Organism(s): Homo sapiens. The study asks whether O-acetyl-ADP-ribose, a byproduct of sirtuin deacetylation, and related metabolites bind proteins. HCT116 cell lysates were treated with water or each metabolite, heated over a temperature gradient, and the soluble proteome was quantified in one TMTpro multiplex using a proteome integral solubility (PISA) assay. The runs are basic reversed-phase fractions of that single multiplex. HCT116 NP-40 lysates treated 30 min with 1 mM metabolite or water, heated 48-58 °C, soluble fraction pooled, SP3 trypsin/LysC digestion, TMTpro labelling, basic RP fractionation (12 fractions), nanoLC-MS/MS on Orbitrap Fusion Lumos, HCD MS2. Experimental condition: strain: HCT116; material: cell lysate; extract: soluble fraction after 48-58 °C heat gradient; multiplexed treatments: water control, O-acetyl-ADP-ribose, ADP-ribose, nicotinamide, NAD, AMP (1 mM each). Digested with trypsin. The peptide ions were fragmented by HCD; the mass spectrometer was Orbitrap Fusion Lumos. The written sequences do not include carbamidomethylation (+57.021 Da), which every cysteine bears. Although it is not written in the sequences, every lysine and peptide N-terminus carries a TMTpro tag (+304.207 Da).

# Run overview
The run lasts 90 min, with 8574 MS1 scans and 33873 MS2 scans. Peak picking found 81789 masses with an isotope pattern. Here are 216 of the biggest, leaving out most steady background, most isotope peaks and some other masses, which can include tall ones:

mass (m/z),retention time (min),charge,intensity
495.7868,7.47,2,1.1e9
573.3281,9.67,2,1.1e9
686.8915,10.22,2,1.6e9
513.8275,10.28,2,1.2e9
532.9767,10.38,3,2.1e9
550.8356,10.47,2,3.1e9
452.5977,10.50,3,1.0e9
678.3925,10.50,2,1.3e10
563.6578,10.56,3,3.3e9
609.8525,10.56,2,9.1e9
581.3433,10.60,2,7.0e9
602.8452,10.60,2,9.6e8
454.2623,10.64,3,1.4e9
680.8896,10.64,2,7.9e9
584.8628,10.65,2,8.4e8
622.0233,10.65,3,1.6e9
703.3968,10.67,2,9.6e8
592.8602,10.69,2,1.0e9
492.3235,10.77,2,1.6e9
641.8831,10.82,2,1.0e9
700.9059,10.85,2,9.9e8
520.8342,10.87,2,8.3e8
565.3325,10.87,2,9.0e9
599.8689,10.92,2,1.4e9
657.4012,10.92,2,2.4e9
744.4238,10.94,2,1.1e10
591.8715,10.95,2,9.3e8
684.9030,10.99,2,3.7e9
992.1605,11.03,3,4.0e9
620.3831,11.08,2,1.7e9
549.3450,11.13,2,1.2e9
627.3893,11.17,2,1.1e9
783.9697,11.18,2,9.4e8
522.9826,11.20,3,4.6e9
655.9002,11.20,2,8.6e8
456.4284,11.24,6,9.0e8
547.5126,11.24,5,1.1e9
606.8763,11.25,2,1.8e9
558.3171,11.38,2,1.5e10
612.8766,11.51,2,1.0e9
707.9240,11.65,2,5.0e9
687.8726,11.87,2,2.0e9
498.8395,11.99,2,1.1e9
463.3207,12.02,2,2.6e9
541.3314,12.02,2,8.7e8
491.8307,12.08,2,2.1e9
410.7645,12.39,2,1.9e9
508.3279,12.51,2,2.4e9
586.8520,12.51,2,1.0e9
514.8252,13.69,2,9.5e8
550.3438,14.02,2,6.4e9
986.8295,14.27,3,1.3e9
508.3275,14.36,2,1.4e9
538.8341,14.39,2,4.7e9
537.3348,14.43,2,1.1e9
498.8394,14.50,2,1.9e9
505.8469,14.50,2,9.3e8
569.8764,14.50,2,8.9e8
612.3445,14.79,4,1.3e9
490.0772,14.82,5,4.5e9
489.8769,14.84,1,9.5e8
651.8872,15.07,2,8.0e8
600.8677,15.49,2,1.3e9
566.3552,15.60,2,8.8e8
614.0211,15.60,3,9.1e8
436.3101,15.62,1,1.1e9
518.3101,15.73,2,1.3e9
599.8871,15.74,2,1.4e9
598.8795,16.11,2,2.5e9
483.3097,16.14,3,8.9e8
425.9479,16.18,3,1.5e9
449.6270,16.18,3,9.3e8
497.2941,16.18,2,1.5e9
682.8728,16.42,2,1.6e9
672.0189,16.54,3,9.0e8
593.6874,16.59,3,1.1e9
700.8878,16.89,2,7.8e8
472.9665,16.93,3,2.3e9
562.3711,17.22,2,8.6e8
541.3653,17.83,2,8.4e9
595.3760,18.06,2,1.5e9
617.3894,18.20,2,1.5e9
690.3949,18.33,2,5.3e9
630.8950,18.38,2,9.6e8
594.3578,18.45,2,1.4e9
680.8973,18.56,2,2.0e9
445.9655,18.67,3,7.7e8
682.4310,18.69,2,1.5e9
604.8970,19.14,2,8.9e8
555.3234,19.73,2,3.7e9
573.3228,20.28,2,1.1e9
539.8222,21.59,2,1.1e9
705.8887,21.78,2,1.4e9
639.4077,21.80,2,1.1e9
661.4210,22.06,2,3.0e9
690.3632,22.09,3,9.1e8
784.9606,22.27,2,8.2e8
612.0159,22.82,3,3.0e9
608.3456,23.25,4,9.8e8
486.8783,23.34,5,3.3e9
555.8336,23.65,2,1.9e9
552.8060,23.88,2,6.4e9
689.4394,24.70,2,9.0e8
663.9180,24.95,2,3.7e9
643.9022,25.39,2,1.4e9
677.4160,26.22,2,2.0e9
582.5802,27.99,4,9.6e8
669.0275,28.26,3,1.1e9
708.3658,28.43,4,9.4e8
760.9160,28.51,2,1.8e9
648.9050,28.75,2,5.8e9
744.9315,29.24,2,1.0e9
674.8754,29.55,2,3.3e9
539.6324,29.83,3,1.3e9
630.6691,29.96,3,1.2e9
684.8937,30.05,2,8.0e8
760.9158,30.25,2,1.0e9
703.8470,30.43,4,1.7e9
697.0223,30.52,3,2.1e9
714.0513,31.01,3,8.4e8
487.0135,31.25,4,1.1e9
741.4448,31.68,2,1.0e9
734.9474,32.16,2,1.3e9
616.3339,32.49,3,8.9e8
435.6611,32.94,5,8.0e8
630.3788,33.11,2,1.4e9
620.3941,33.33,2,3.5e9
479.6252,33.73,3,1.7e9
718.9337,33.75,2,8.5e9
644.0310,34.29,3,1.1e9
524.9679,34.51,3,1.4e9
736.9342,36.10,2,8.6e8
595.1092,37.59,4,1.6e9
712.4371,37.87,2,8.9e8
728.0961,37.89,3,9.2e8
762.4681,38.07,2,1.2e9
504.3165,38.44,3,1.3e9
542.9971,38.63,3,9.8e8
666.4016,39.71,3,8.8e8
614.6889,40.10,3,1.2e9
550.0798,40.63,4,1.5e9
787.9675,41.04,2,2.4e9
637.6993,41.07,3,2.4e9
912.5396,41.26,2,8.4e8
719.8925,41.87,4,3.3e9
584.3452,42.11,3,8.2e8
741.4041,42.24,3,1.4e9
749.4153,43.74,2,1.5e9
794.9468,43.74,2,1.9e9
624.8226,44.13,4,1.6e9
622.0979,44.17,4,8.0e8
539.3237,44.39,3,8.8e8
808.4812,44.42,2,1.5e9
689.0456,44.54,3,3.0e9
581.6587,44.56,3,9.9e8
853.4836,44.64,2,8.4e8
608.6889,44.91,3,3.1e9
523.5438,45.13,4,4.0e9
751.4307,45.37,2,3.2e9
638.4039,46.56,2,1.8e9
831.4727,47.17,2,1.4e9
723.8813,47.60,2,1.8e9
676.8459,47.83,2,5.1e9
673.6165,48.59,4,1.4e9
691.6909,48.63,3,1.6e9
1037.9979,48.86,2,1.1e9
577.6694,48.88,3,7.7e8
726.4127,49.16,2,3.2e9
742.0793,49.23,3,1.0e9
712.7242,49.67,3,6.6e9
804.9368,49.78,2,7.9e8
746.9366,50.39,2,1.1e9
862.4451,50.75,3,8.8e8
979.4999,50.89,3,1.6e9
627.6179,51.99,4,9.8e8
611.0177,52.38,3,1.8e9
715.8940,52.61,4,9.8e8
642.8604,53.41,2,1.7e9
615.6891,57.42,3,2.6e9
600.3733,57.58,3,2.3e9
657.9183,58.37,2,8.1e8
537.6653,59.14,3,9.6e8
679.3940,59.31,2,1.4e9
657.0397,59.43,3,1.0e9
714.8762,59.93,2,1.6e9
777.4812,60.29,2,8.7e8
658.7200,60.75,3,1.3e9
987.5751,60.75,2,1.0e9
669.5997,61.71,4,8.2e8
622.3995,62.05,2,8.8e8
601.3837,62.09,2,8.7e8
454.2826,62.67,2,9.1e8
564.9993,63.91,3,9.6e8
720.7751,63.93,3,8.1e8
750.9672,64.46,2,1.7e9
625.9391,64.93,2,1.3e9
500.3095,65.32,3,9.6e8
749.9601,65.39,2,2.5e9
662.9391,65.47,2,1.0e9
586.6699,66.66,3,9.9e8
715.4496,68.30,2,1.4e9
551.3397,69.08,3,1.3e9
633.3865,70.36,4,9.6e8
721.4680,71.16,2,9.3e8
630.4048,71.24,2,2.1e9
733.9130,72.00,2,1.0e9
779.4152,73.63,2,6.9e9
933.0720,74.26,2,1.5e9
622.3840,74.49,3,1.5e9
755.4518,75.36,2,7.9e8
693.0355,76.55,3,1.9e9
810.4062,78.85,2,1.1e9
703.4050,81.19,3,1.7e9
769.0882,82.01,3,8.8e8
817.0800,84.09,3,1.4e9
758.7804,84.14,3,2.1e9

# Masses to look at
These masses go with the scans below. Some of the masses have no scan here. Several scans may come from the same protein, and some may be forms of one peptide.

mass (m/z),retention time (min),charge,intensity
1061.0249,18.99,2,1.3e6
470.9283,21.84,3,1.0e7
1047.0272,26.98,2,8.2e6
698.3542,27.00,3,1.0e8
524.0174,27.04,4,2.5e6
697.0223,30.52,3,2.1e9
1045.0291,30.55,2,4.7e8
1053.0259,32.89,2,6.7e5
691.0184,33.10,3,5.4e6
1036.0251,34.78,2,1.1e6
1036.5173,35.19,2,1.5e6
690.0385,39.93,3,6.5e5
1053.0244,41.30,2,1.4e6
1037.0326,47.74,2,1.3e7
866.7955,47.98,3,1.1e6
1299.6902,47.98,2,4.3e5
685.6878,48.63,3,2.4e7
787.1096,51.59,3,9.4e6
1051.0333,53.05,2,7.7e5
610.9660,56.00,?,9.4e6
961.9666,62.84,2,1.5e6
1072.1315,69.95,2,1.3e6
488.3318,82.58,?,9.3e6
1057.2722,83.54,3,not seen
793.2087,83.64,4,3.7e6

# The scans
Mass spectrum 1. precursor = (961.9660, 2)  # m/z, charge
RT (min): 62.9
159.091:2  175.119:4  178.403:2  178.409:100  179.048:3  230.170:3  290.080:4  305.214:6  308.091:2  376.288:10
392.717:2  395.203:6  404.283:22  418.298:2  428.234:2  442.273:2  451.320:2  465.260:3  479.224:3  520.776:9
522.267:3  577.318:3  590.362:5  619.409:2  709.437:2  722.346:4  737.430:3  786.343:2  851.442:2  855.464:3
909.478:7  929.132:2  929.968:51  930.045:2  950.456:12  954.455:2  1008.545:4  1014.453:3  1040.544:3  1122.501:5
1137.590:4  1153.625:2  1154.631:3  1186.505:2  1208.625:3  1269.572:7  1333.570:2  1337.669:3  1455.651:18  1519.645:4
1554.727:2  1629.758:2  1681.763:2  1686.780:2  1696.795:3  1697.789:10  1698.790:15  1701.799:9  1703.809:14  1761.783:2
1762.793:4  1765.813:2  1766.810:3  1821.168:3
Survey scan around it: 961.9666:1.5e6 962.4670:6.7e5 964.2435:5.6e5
Call: VWFGDVEAETM[+15.9949]YR (confidence 0.99)
Fragment annotation: {"parent-CH4SO²⁺": 929.97, "b1": 404.28, "y12-CH4SO": 1455.65, "y8-CH4SO": 950.46, "a1": 376.29, "b5": 909.48, "y11-CH4SO": 1269.57, "cleaved tag": 305.21, "y10-CH4SO": 1122.50, "b2": 590.36, "y12": 1519.65, "b7": 1137.59, "b6": 1008.55, "y6-CH4SO": 722.35, "y1": 175.12, "y4-CH4SO": 522.27, "b8": 1208.63, "y8": 1014.45, "b9": 1337.67, "b3": 737.43, "y10": 1186.51, "y11": 1333.57, "a3": 709.44, "immonium W": 159.09, "y6": 786.34}

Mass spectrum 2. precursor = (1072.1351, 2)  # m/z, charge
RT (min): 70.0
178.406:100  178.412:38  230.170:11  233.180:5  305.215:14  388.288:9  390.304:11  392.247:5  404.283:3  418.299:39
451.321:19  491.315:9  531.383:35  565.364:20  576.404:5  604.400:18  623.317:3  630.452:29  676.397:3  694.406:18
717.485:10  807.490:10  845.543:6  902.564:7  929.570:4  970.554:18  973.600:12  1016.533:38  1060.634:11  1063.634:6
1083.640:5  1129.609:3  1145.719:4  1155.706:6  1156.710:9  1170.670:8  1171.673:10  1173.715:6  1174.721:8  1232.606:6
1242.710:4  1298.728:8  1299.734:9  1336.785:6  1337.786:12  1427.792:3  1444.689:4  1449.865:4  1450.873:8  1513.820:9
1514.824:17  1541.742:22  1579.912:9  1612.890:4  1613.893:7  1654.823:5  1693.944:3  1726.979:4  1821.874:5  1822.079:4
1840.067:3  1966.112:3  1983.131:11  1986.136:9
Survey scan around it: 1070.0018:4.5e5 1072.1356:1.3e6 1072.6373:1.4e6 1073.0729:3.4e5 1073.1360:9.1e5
Call: LLVSQGASIYIENK (confidence 0.99)
Fragment annotation: {"b1": 418.30, "b2": 531.38, "b3": 630.45, "y2": 565.36, "y1": 451.32, "y3": 694.41, "y5": 970.55, "cleaved tag": 305.22, "b7": 973.60, "b8": 1060.63, "a1": 390.30, "y7 13C": 1171.67, "b4": 717.49, "y4": 807.49, "y9 13C": 1299.73, "y11": 1513.82, "b9 13C": 1174.72, "y9": 1298.73, "y7": 1170.67, "y12 13C": 1613.89, "b6": 902.56, "b9-H2O": 1155.71, "b5": 845.54, "b9": 1173.72, "b10": 1336.79, "y6": 1083.64, "b11": 1449.87, "y12": 1612.89, "a9": 1145.72, "y3-H2O": 676.40}

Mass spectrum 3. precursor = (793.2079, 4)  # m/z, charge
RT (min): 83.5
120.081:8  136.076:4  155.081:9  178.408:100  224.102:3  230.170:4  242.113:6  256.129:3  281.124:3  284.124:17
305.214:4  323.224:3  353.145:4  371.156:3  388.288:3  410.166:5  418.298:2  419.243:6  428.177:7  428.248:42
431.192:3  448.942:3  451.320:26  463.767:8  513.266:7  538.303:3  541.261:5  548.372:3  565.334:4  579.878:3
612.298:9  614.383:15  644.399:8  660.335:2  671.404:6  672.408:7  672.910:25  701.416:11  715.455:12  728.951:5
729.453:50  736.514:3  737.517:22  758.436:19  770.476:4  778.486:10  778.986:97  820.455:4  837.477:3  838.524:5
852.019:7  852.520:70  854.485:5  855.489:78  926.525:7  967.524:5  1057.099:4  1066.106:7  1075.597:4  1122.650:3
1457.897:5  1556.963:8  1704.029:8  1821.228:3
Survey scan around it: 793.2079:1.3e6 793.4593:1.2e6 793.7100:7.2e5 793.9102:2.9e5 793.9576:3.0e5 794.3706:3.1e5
Call: KPPNLEGIVFPGESGLAPGSYK (confidence 0.99)
Fragment annotation: {"b9²⁺": 778.99, "y5": 855.49, "b10²⁺": 852.52, "b8²⁺": 729.45, "y5²⁺": 428.25, "y1": 451.32, "b7²⁺": 672.91, "b1": 737.52, "y4": 758.44, "int. PGE": 284.12, "y2": 614.38, "y3": 701.42, "int. PG": 155.08, "b10": 1704.03, "b6²⁺": 644.40, "b9": 1556.96, "y6²⁺": 463.77, "immonium F": 120.08, "y6": 926.53, "b15²⁺": 1066.11, "int. PGESG": 428.18, "int. PGS": 242.11, "y5-H2O²⁺": 419.24, "b8": 1457.90, "int. PGESGL": 541.26, "b9-NH3²⁺": 770.48, "immonium Y": 136.08, "b15-H2O²⁺": 1057.10, "cleaved tag": 305.21, "int. PGES": 371.16, "b5²⁺": 579.88, "y5-H2O": 837.48, "b16²⁺": 1122.65, "int. FPGE": 431.19, "int. PGS-H2O": 224.10}

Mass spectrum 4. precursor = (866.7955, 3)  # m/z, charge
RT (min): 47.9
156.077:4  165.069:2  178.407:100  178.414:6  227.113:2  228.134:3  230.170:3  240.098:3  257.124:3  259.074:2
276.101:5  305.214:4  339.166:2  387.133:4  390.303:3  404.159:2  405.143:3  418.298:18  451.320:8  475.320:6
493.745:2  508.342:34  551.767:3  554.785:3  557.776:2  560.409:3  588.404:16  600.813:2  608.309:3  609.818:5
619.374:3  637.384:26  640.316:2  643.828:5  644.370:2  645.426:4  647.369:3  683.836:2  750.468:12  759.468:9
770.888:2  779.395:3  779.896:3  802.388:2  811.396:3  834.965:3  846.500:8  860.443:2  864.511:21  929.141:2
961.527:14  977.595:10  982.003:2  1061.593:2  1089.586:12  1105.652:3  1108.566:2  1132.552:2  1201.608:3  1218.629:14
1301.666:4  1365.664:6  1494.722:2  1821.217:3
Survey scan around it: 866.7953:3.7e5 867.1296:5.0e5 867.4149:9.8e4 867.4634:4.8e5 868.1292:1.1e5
Call: IGIGNSDQEM[+15.9949]QQLNLEGK (confidence 0.99)
Fragment annotation: {"y2": 508.34, "y3": 637.38, "y5": 864.51, "b1": 418.30, "b3": 588.40, "b7": 961.53, "b9": 1218.63, "y4": 750.47, "b8": 1089.59, "y6": 977.60, "b5": 759.47, "b6": 846.50, "y1": 451.32, "b10": 1365.66, "b2": 475.32, "int. M[+15.9949]Q": 276.10, "b4": 645.43, "cleaved tag": 305.21, "int. QEM[+15.9949]-H2O": 387.13, "b10-CH4SO": 1301.67, "y3-H2O": 619.37, "int. LN": 228.13, "int. QQ": 257.12, "a1": 390.30, "b9-NH3": 1201.61, "int. QEM[+15.9949]": 405.14, "a3": 560.41, "y7": 1105.65, "int. M[+15.9949]QQ": 404.16, "a8": 1061.59}

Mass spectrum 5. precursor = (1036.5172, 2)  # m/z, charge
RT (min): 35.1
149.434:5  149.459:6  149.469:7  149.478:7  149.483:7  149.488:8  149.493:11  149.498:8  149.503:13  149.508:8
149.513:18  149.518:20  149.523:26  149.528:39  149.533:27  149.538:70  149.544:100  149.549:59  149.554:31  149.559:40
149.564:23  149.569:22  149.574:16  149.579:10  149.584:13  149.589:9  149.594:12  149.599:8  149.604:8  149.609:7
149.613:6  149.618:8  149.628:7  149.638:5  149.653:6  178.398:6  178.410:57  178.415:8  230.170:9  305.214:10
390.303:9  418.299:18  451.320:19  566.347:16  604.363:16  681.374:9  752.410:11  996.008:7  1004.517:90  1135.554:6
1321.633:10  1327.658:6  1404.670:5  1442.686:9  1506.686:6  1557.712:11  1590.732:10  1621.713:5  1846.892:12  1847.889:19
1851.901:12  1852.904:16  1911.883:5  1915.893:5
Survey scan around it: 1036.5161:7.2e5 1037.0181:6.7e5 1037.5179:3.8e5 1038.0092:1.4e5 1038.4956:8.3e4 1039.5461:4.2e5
Call: LGEM[+15.9949]WNN[-17.0265]TAADDK (confidence 0.20); or LGEM[+15.9949]WN[-17.0265]NTAADDK (confidence 0.20); or something else (confidence 0.60)
The fragments leave the site open.
Fragment annotation, assuming the first: {"parent-CH4SO²⁺": 1004.52, "y1": 451.32, "b1": 418.30, "y2": 566.35, "b3": 604.36, "y4": 752.41, "b12-CH4SO": 1557.71, "cleaved tag": 305.21, "y12-CH4SO": 1590.73, "y9": 1321.63, "b11-CH4SO": 1442.69, "y3": 681.37, "a1": 390.30, "b11": 1506.69, "y8": 1135.55, "b10-CH4SO": 1327.66, "y10-CH4SO": 1404.67, "b12": 1621.71}

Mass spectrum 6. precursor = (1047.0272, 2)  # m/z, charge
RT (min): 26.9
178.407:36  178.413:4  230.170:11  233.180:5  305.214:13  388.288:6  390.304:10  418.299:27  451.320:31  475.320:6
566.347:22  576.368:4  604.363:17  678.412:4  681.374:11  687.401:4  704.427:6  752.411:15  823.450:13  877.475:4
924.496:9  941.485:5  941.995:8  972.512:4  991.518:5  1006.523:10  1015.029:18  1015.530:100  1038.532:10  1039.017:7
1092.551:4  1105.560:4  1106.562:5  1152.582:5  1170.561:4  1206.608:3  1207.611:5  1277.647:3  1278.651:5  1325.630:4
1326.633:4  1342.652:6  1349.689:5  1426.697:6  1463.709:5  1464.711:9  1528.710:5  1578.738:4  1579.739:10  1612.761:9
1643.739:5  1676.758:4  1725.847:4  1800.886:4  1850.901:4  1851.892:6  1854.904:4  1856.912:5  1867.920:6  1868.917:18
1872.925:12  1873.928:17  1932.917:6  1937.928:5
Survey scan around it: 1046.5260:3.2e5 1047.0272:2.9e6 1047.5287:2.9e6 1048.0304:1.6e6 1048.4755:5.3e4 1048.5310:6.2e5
Call: LGEM[+15.9949]W[+3.9949]NNTAADDK (confidence 0.90)
Fragment annotation: {"y1": 451.32, "b1": 418.30, "y2": 566.35, "parent-CH4SO²⁺": 1015.03, "b3": 604.36, "y4": 752.41, "y5": 823.45, "cleaved tag": 305.21, "y3": 681.37, "y7": 1038.53, "a1": 390.30, "y6": 924.50, "y9": 1342.65, "b2": 475.32, "y8": 1152.58, "b8-CH4SO 13C": 1207.61, "b6-CH4SO": 991.52, "b11-CH4SO": 1463.71, "b9-CH4SO 13C": 1278.65, "b7-CH4SO 13C": 1106.56, "y9-NH3 13C": 1326.63, "b7-CH4SO": 1105.56, "a3": 576.37, "y9-NH3": 1325.63, "b4-CH4SO": 687.40, "b5-CH4SO": 877.48, "b12-CH4SO": 1578.74, "b8-CH4SO": 1206.61, "b9-CH4SO": 1277.65}

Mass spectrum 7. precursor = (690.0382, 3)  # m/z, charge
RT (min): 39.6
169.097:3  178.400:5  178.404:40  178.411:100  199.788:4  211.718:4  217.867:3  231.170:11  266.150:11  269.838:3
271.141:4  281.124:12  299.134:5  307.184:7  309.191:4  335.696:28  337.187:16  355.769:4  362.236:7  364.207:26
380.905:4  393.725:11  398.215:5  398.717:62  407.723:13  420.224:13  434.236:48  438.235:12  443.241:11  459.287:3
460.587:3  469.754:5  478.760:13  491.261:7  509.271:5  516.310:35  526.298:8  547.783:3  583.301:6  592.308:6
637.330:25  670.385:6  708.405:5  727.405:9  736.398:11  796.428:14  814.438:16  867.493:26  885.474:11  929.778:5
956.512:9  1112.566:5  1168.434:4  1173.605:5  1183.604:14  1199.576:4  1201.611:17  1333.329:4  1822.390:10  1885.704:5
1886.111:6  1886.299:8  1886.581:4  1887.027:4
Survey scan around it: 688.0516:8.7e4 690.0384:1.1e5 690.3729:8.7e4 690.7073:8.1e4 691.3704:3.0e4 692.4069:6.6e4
Call: GPGPGGSAASSAPPAATAQVL (confidence 0.99)
Fragment annotation: {"b3": 516.31, "y9": 867.49, "b12": 1201.61, "int. APPA": 337.19, "b7": 814.44, "b7-H2O": 796.43, "b12-H2O": 1183.60, "int. PPAAT": 438.24, "b8": 885.47, "y2": 231.17, "int. APP": 266.15, "b6": 727.41, "b9": 956.51, "b1": 362.24, "b5": 670.39, "int. PPAATA": 509.27, "int. PGGS": 299.13, "b11-H2O": 1112.57, "b2": 459.29}

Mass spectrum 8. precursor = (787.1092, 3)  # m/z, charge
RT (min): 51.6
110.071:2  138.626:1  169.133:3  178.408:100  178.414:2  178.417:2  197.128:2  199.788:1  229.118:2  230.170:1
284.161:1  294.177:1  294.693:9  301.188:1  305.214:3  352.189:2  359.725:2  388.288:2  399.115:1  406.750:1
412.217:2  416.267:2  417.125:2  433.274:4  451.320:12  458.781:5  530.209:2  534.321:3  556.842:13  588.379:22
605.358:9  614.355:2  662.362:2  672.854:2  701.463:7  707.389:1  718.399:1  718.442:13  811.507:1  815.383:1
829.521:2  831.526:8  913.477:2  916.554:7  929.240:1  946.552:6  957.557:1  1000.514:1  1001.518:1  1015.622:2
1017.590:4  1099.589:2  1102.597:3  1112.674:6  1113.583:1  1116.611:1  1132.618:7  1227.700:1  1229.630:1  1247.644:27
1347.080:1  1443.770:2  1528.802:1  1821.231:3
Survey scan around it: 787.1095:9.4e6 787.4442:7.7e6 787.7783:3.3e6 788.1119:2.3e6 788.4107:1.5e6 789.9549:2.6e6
Call: QTALLDADDPVSQLHK (confidence 0.99)
Fragment annotation: {"b9": 1247.64, "y2": 588.38, "y7²⁺": 556.84, "b4": 718.44, "y1": 451.32, "b3": 605.36, "y2²⁺": 294.69, "b5": 831.53, "b8": 1132.62, "y3": 701.46, "y5": 916.55, "y7": 1112.67, "b6": 946.55, "y5²⁺": 458.78, "b1": 433.27, "b7": 1017.59, "int. PV-CO": 169.13, "cleaved tag": 305.21, "b2": 534.32, "y8²⁺": 614.36, "immonium H": 110.07, "int. PVSQ": 412.22, "int. LD": 229.12, "y4": 829.52, "int. PV": 197.13, "b11": 1443.77, "int. DADD": 417.13, "int. PVSQLH": 662.36, "y6": 1015.62, "y8": 1227.70, "y11": 1528.80, "b9-H2O": 1229.63, "y4-NH3²⁺": 406.75, "y4-H2O": 811.51, "y10²⁺": 707.39, "int. PVS": 284.16}

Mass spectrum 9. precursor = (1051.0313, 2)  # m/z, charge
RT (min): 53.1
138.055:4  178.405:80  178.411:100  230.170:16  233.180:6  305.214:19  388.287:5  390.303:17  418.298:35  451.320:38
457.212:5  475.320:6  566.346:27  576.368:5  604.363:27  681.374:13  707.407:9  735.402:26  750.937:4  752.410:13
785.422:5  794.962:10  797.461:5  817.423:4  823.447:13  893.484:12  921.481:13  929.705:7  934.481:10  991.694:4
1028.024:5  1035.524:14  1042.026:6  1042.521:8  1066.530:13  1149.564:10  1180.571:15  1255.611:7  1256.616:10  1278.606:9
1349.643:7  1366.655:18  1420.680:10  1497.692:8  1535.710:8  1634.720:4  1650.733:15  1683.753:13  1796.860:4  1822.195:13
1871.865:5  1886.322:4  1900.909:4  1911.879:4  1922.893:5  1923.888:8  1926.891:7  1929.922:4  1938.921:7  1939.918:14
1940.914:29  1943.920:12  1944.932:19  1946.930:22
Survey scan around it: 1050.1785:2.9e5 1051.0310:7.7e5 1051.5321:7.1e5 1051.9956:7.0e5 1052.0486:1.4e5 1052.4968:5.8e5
Relative to scan 6, this peptide measures about 8.01 Da heavier. Shared peaks include scan 6's b1, b2, b3, y1, y2, y3, y4 and y5.
Call: LGEMWNNT[+27.9949]AADDK (confidence 0.90)
Fragment annotation: {"y1": 451.32, "b1": 418.30, "b3": 604.36, "y2": 566.35, "b4": 735.40, "cleaved tag": 305.21, "y9": 1366.66, "a1": 390.30, "b12": 1650.73, "y8": 1180.57, "b6": 1035.52, "y3": 681.37, "y4": 752.41, "b5": 921.48, "y7": 1066.53, "y12": 1683.75, "y5": 823.45, "a5": 893.48, "y6-H2O": 934.48, "b7": 1149.56, "b10": 1420.68, "b8": 1278.61, "a4": 707.41, "parent-NH3²⁺": 1042.52, "b11": 1535.71, "y10": 1497.69, "b9": 1349.64, "b2": 475.32, "parent-H2O²⁺": 1042.03, "a3": 576.37}

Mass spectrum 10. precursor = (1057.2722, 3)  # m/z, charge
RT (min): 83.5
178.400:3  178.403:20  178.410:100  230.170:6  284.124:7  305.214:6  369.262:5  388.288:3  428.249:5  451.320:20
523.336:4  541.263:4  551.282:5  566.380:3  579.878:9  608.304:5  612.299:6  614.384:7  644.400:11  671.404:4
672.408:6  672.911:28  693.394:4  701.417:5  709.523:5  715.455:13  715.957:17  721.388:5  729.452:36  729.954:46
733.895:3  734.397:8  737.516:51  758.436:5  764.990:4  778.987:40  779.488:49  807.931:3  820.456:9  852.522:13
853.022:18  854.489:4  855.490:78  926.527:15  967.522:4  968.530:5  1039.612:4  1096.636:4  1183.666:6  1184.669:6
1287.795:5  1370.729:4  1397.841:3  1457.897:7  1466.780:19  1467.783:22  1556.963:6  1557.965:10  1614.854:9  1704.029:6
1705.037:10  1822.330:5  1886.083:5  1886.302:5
Same neutral mass as scan 3, at another charge and at about the same time. Recurring here: scan 3's b10²⁺, y1, y2, y3, y4, y5, y5²⁺ and y6.
Call: KPPNLEGIVFPGESGLAPGSYK (confidence 0.99)
Fragment annotation: {"y5": 855.49, "b1": 737.52, "b9²⁺ 13C": 779.49, "b8²⁺ 13C": 729.95, "b9²⁺": 778.99, "b8²⁺": 729.45, "b7²⁺": 672.91, "y12 13C": 1467.78, "y1": 451.32, "y12": 1466.78, "b10²⁺ 13C": 853.02, "y6": 926.53, "b10²⁺": 852.52, "b6²⁺": 644.40, "b9 13C": 1557.97, "b10 13C": 1705.04, "b5²⁺": 579.88, "y2": 614.38, "b8": 1457.90, "int. PGE": 284.12, "b9": 1556.96, "b10": 1704.03, "cleaved tag": 305.21, "y9 13C": 1184.67, "y9": 1183.67, "y5²⁺": 428.25, "y3": 701.42, "a1": 709.52, "y4": 758.44, "b1²⁺": 369.26, "b6": 1287.80, "int. PPNLEG": 608.30, "int. PPNLE": 551.28, "y8": 1096.64, "b4²⁺": 523.34, "y7": 1039.61, "int. PGESGL": 541.26, "y12²⁺": 733.90}

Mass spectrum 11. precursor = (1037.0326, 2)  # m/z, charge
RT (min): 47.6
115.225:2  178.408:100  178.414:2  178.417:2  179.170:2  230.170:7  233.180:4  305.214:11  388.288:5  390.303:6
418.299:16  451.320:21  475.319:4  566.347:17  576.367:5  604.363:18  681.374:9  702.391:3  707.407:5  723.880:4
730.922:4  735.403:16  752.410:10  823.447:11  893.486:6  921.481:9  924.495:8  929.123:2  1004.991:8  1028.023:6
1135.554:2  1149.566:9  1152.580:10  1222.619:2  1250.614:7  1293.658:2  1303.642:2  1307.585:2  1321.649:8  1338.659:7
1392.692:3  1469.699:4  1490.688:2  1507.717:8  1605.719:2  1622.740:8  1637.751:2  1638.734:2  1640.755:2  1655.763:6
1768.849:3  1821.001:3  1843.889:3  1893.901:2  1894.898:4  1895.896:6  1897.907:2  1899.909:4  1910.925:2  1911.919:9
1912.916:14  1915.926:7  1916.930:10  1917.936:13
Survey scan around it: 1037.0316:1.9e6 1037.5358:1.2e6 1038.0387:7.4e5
Compared with scan 9, this peptide measures about 28.00 Da lighter. The peaks in common include that scan's b4, b5, b7, y1, y2, y3, y4 and y5. Shifted by that mass: that scan's b8 to 1250.61, b9 to 1321.65, b10 to 1392.69, b11 to 1507.72, b12 to 1622.74.
Call: LGEMWNNTAADDK (confidence 0.99)
Fragment annotation: {"y1": 451.32, "b3": 604.36, "y2": 566.35, "b1": 418.30, "b4": 735.40, "y5": 823.45, "cleaved tag": 305.21, "y8": 1152.58, "y4": 752.41, "b5": 921.48, "b7": 1149.57, "y3": 681.37, "b12": 1622.74, "b11": 1507.72, "b9": 1321.65, "y6": 924.50, "y9": 1338.66, "b8": 1250.61, "a5": 893.49, "a1": 390.30, "parent-H2O²⁺": 1028.02, "y12": 1655.76, "a3": 576.37, "a4": 707.41, "y10": 1469.70, "b2": 475.32, "b10": 1392.69, "y8-NH3": 1135.55, "b9-H2O": 1303.64, "b11-NH3": 1490.69, "y12-H2O": 1637.75, "a8": 1222.62, "y12-NH3": 1638.73, "a9": 1293.66, "b12-NH3": 1605.72}

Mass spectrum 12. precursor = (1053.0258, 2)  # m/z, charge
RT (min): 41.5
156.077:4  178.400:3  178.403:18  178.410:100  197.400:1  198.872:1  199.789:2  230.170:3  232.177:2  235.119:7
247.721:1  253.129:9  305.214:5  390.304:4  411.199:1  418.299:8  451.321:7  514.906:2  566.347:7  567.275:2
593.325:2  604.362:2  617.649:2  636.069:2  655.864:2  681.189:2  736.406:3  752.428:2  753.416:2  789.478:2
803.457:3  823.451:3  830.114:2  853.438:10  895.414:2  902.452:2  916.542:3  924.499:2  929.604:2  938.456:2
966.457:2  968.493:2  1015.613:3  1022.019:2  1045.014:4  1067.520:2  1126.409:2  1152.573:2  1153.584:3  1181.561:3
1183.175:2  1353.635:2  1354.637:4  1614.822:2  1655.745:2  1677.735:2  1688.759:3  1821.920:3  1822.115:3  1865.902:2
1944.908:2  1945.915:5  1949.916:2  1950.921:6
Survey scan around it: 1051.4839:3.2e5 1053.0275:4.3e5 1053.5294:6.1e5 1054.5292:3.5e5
Against scan 6, this peptide measures about 12.00 Da heavier. Recurring here: scan 6's b1, b3, y1, y2, y5, y6 and y8. Shifted by that mass: that scan's y9 to 1354.64.
Call: LGEM[+15.9949]W[+15.9949]NNTAADDK (confidence 0.90)
Fragment annotation: {"b1": 418.30, "y2": 566.35, "y1": 451.32, "cleaved tag": 305.21, "y9": 1354.64, "a1": 390.30, "y5": 823.45, "b7": 1181.56, "y8 13C": 1153.58, "b9": 1353.64, "b6": 1067.52, "y8": 1152.57, "b3": 604.36, "y6": 924.50}

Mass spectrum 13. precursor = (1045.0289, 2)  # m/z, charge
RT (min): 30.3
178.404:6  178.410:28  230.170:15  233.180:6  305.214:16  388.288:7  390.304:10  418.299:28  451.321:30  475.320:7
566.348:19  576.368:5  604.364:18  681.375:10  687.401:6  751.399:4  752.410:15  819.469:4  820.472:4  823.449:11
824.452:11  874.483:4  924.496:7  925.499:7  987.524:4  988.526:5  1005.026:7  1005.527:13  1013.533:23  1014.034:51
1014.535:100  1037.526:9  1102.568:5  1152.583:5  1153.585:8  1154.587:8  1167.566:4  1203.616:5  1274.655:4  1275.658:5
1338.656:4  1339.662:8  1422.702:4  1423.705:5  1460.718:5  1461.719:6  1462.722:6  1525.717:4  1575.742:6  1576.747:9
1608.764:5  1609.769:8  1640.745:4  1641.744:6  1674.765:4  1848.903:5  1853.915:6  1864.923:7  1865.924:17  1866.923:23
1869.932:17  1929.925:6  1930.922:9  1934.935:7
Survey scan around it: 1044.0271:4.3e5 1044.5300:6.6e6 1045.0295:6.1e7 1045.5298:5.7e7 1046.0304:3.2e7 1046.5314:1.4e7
Relative to scan 12, the neutral mass is about 15.99 Da lighter. Shared peaks include scan 12's b1, b3, y1, y2, y5, y6 and y8. Moved by the same mass: scan 12's y9 to 1338.66.
Call: LGEM[+15.9949]WNNTAADDK (confidence 0.99)
Fragment annotation: {"y1": 451.32, "b1": 418.30, "y2": 566.35, "b3": 604.36, "cleaved tag": 305.21, "y4": 752.41, "y5 13C": 824.45, "y5": 823.45, "y3": 681.38, "a1": 390.30, "y6 13C": 925.50, "b2": 475.32, "y6": 924.50, "b4-CH4SO": 687.40, "a3": 576.37, "y8": 1152.58, "b6-CH4SO": 987.52, "y9": 1338.66, "b4": 751.40}

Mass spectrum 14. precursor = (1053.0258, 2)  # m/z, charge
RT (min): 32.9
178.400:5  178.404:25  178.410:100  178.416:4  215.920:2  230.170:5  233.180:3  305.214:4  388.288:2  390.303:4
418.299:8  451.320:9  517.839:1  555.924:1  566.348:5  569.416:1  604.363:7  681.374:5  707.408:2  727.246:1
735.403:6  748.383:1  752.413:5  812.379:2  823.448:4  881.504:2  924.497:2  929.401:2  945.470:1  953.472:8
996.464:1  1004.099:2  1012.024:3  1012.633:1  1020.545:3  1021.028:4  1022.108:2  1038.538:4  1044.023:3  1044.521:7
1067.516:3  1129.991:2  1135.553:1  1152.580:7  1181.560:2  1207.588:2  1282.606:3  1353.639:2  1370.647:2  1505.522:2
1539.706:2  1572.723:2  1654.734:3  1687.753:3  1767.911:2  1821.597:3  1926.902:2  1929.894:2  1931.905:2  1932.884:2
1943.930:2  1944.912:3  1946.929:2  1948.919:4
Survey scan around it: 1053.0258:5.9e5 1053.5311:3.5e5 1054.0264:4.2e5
Relative to scan 11, the neutral mass is about 31.99 Da heavier. Recurring here: scan 11's b4, y1, y2, y3, y4, y5, y6 and y8. Shifted by that mass: that scan's b5 to 953.47, b7 to 1181.56, b8 to 1282.61, b9 to 1353.64, b11 to 1539.71.
Call: LGEMW[+31.9898]NNTAADDK (confidence 0.90)
Fragment annotation: {"y1": 451.32, "b1": 418.30, "b5": 953.47, "y8": 1152.58, "b3": 604.36, "parent-NH3²⁺": 1044.52, "b4": 735.40, "y4": 752.41, "y2": 566.35, "y3": 681.37, "cleaved tag": 305.21, "y5": 823.45, "y7": 1038.54, "a1": 390.30, "b6": 1067.52, "parent-H2O²⁺": 1044.02, "b8": 1282.61, "y12": 1687.75, "b12": 1654.73, "b11": 1539.71, "b9": 1353.64, "a4": 707.41, "y6": 924.50, "b7": 1181.56, "y9": 1370.65, "y8-NH3": 1135.55}

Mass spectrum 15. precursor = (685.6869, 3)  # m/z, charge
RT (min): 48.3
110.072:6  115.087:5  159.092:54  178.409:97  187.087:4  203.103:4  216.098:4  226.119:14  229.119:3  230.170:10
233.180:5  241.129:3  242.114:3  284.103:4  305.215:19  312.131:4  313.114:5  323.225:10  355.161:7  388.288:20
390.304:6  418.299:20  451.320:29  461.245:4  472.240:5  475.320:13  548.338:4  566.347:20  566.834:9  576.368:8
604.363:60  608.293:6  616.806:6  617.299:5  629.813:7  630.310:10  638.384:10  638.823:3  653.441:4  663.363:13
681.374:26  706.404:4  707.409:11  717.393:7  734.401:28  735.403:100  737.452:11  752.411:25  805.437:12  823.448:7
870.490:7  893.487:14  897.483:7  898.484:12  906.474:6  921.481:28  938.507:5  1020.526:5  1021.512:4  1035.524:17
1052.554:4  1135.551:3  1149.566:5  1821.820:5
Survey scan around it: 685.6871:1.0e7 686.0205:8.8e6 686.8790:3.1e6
Compared with scan 11, this peptide measures about 18.01 Da lighter. The peaks in common include that scan's b4, b5, b7, y1, y2, y3, y4 and y5.
Call: LGEMWNNT[-18.0106]AADDK (confidence 0.90)
Fragment annotation: {"b4": 735.40, "b3": 604.36, "immonium W": 159.09, "y1": 451.32, "b5": 921.48, "y4-H2O": 734.40, "y3": 681.37, "y4": 752.41, "b1": 418.30, "y2": 566.35, "cleaved tag": 305.22, "b6": 1035.52, "int. T[-18.0106]AA": 226.12, "a5": 893.49, "y3-H2O": 663.36, "b2": 475.32, "y5-H2O": 805.44, "a4": 707.41, "a3": 576.37, "b4-H2O": 717.39, "y5": 823.45, "a1": 390.30, "b7": 1149.57, "y7": 1020.53, "int. NNT[-18.0106]": 312.13, "y2-H2O": 548.34}

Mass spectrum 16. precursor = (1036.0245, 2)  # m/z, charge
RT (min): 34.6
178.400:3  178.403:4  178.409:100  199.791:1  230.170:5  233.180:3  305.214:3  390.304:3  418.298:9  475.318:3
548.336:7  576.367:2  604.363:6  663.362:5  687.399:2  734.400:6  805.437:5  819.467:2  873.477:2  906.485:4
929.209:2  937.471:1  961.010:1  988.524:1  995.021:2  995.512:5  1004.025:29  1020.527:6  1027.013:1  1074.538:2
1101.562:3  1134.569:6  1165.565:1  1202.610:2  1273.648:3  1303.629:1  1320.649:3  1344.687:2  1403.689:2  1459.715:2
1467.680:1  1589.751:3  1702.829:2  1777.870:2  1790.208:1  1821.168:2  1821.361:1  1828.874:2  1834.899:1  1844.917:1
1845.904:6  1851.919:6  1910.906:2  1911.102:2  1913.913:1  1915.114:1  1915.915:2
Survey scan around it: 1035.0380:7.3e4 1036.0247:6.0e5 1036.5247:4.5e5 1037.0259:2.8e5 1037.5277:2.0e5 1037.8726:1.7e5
Compared with scan 15, this peptide measures about 16.00 Da heavier. The peaks in common include that scan's b1, b2, b3 and y7. Moved by the same mass: that scan's b5 to 937.47, b7 to 1165.57.
Call: LGEM[+15.9949]WNNTAADD[-18.0106]K (confidence 0.85); or something else (confidence 0.15)
Fragment annotation: {"parent-CH4SO²⁺": 1004.03, "b1": 418.30, "y2": 548.34, "y4": 734.40, "y7": 1020.53, "y8": 1134.57, "b3": 604.36, "y5": 805.44, "y3": 663.36, "y6": 906.49, "b7-CH4SO": 1101.56, "y12-CH4SO": 1589.75, "b9-CH4SO": 1273.65, "cleaved tag": 305.21, "y9": 1320.65, "b2": 475.32, "a1": 390.30, "y10-CH4SO": 1403.69, "b5-CH4SO": 873.48, "b4-CH4SO": 687.40, "b10-CH4SO": 1344.69, "b8-CH4SO": 1202.61, "b11-CH4SO": 1459.72, "a3": 576.37, "parent-H2O²⁺": 1027.01, "b7": 1165.57, "b5": 937.47, "y9-NH3": 1303.63, "y10": 1467.68}

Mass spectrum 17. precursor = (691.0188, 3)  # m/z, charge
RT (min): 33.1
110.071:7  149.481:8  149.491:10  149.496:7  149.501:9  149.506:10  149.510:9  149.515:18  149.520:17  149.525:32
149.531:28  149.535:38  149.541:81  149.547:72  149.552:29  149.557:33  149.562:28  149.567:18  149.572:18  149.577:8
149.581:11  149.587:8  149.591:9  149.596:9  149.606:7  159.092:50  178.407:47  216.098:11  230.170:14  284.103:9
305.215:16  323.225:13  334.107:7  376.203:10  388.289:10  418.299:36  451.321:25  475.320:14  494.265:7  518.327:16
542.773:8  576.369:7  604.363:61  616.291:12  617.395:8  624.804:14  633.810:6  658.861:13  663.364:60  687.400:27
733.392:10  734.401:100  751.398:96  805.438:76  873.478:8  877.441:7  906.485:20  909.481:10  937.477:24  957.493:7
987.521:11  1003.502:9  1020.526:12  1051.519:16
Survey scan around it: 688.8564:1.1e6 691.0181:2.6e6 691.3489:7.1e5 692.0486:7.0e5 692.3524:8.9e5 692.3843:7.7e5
Call: LGEM[+15.9949]WNNTAAD[-18.0106]DK (confidence 0.45); or LGEM[+15.9949]WNNTAADD[-18.0106]K (confidence 0.45)
The fragments leave the site open.
Fragment annotation, assuming the first: {"y4": 734.40, "b4": 751.40, "y5": 805.44, "b3": 604.36, "y3": 663.36, "immonium W": 159.09, "b1": 418.30, "b4-CH4SO": 687.40, "y1": 451.32, "b5": 937.48, "y6": 906.49, "cleaved tag": 305.22, "b6": 1051.52, "b2": 475.32, "y7": 1020.53, "b6-CH4SO": 987.52, "int. NT": 216.10, "b4-H2O": 733.39, "a5": 909.48, "y7-NH3": 1003.50, "b5-CH4SO": 873.48, "a3": 576.37, "int. GEM[+15.9949]": 334.11}

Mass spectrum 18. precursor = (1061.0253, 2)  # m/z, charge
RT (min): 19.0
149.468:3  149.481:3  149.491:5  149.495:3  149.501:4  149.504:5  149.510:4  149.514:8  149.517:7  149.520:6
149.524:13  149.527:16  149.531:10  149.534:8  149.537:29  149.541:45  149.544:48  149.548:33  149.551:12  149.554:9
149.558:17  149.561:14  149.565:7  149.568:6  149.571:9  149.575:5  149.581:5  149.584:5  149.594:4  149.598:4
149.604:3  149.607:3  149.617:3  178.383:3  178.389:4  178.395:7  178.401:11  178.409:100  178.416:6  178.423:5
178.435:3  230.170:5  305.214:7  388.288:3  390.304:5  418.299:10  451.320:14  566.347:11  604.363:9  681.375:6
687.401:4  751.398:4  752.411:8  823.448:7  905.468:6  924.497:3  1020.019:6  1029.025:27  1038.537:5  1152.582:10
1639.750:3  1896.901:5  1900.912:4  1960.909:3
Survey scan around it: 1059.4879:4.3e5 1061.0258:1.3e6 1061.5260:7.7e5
Call: LGEM[+15.9949]W[+31.9898]NNTAADDK (confidence 0.40); or something else (confidence 0.60)
Fragment annotation: {"parent-CH4SO²⁺": 1029.03, "y1": 451.32, "y2": 566.35, "b1": 418.30, "y8": 1152.58, "b3": 604.36, "y4": 752.41, "y5": 823.45, "cleaved tag": 305.21, "b5-CH4SO": 905.47, "y3": 681.38, "y7": 1038.54, "a1": 390.30, "b4-CH4SO": 687.40, "b4": 751.40, "y6": 924.50, "y12-CH4SO": 1639.75}

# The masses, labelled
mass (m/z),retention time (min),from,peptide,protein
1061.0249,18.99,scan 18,LGEM[+15.9949]W[+31.9898]NNTAADDK (only a guess),"HMGB1 (or a close relative), if the peptide is right"
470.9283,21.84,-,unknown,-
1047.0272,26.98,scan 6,LGEM[+15.9949]W[+3.9949]NNTAADDK,HMGB1 (or a close relative)
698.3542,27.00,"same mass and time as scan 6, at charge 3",LGEM[+15.9949]W[+3.9949]NNTAADDK,HMGB1 (or a close relative)
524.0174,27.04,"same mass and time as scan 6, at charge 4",LGEM[+15.9949]W[+3.9949]NNTAADDK,HMGB1 (or a close relative)
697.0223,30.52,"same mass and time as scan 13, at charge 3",LGEM[+15.9949]WNNTAADDK,HMGB1 (or a close relative)
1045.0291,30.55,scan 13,LGEM[+15.9949]WNNTAADDK,HMGB1 (or a close relative)
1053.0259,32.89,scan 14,LGEMW[+31.9898]NNTAADDK,HMGB1 (or a close relative)
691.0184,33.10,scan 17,LGEM[+15.9949]WNNTAAD[-18.0106]DK (site uncertain),HMGB1 (or a close relative)
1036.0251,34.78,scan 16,LGEM[+15.9949]WNNTAADD[-18.0106]K,HMGB1 (or a close relative)
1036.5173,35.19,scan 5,LGEM[+15.9949]WNN[-17.0265]TAADDK (only a guess),"HMGB1 (or a close relative), if the peptide is right"
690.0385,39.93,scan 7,GPGPGGSAASSAPPAATAQVL,UNK
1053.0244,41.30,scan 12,LGEM[+15.9949]W[+15.9949]NNTAADDK,HMGB1 (or a close relative)
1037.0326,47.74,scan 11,LGEMWNNTAADDK,HMGB1 (or a close relative)
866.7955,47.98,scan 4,IGIGNSDQEM[+15.9949]QQLNLEGK,RBPJ
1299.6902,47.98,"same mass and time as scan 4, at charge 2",IGIGNSDQEM[+15.9949]QQLNLEGK,RBPJ
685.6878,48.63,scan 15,LGEMWNNT[-18.0106]AADDK,HMGB1 (or a close relative)
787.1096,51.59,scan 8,QTALLDADDPVSQLHK,RBPJ
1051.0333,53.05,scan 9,LGEMWNNT[+27.9949]AADDK,HMGB1 (or a close relative)
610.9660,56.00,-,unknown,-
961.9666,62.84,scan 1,VWFGDVEAETM[+15.9949]YR,RBPJ (or a close relative)
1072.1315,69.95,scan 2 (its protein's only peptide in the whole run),LLVSQGASIYIENK,PSMD10 (rests on one peptide)
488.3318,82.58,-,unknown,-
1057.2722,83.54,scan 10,KPPNLEGIVFPGESGLAPGSYK,UNK
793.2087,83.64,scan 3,KPPNLEGIVFPGESGLAPGSYK,UNK

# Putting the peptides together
- Scans 1, 4 and 8: 3 peptides of Recombining binding protein suppressor of hairless (RBPJ, Q06330). These scans cover residues 103-120, 270-285 and 384-396 of its 500 residues. 1 of the peptides could also come from a close relative.
- Scans 3, 7 and 10: 2 peptides of RING finger protein unkempt homolog (UNK, Q9C0B0). These scans cover residues 4-24 and 392-413 of its 810 residues.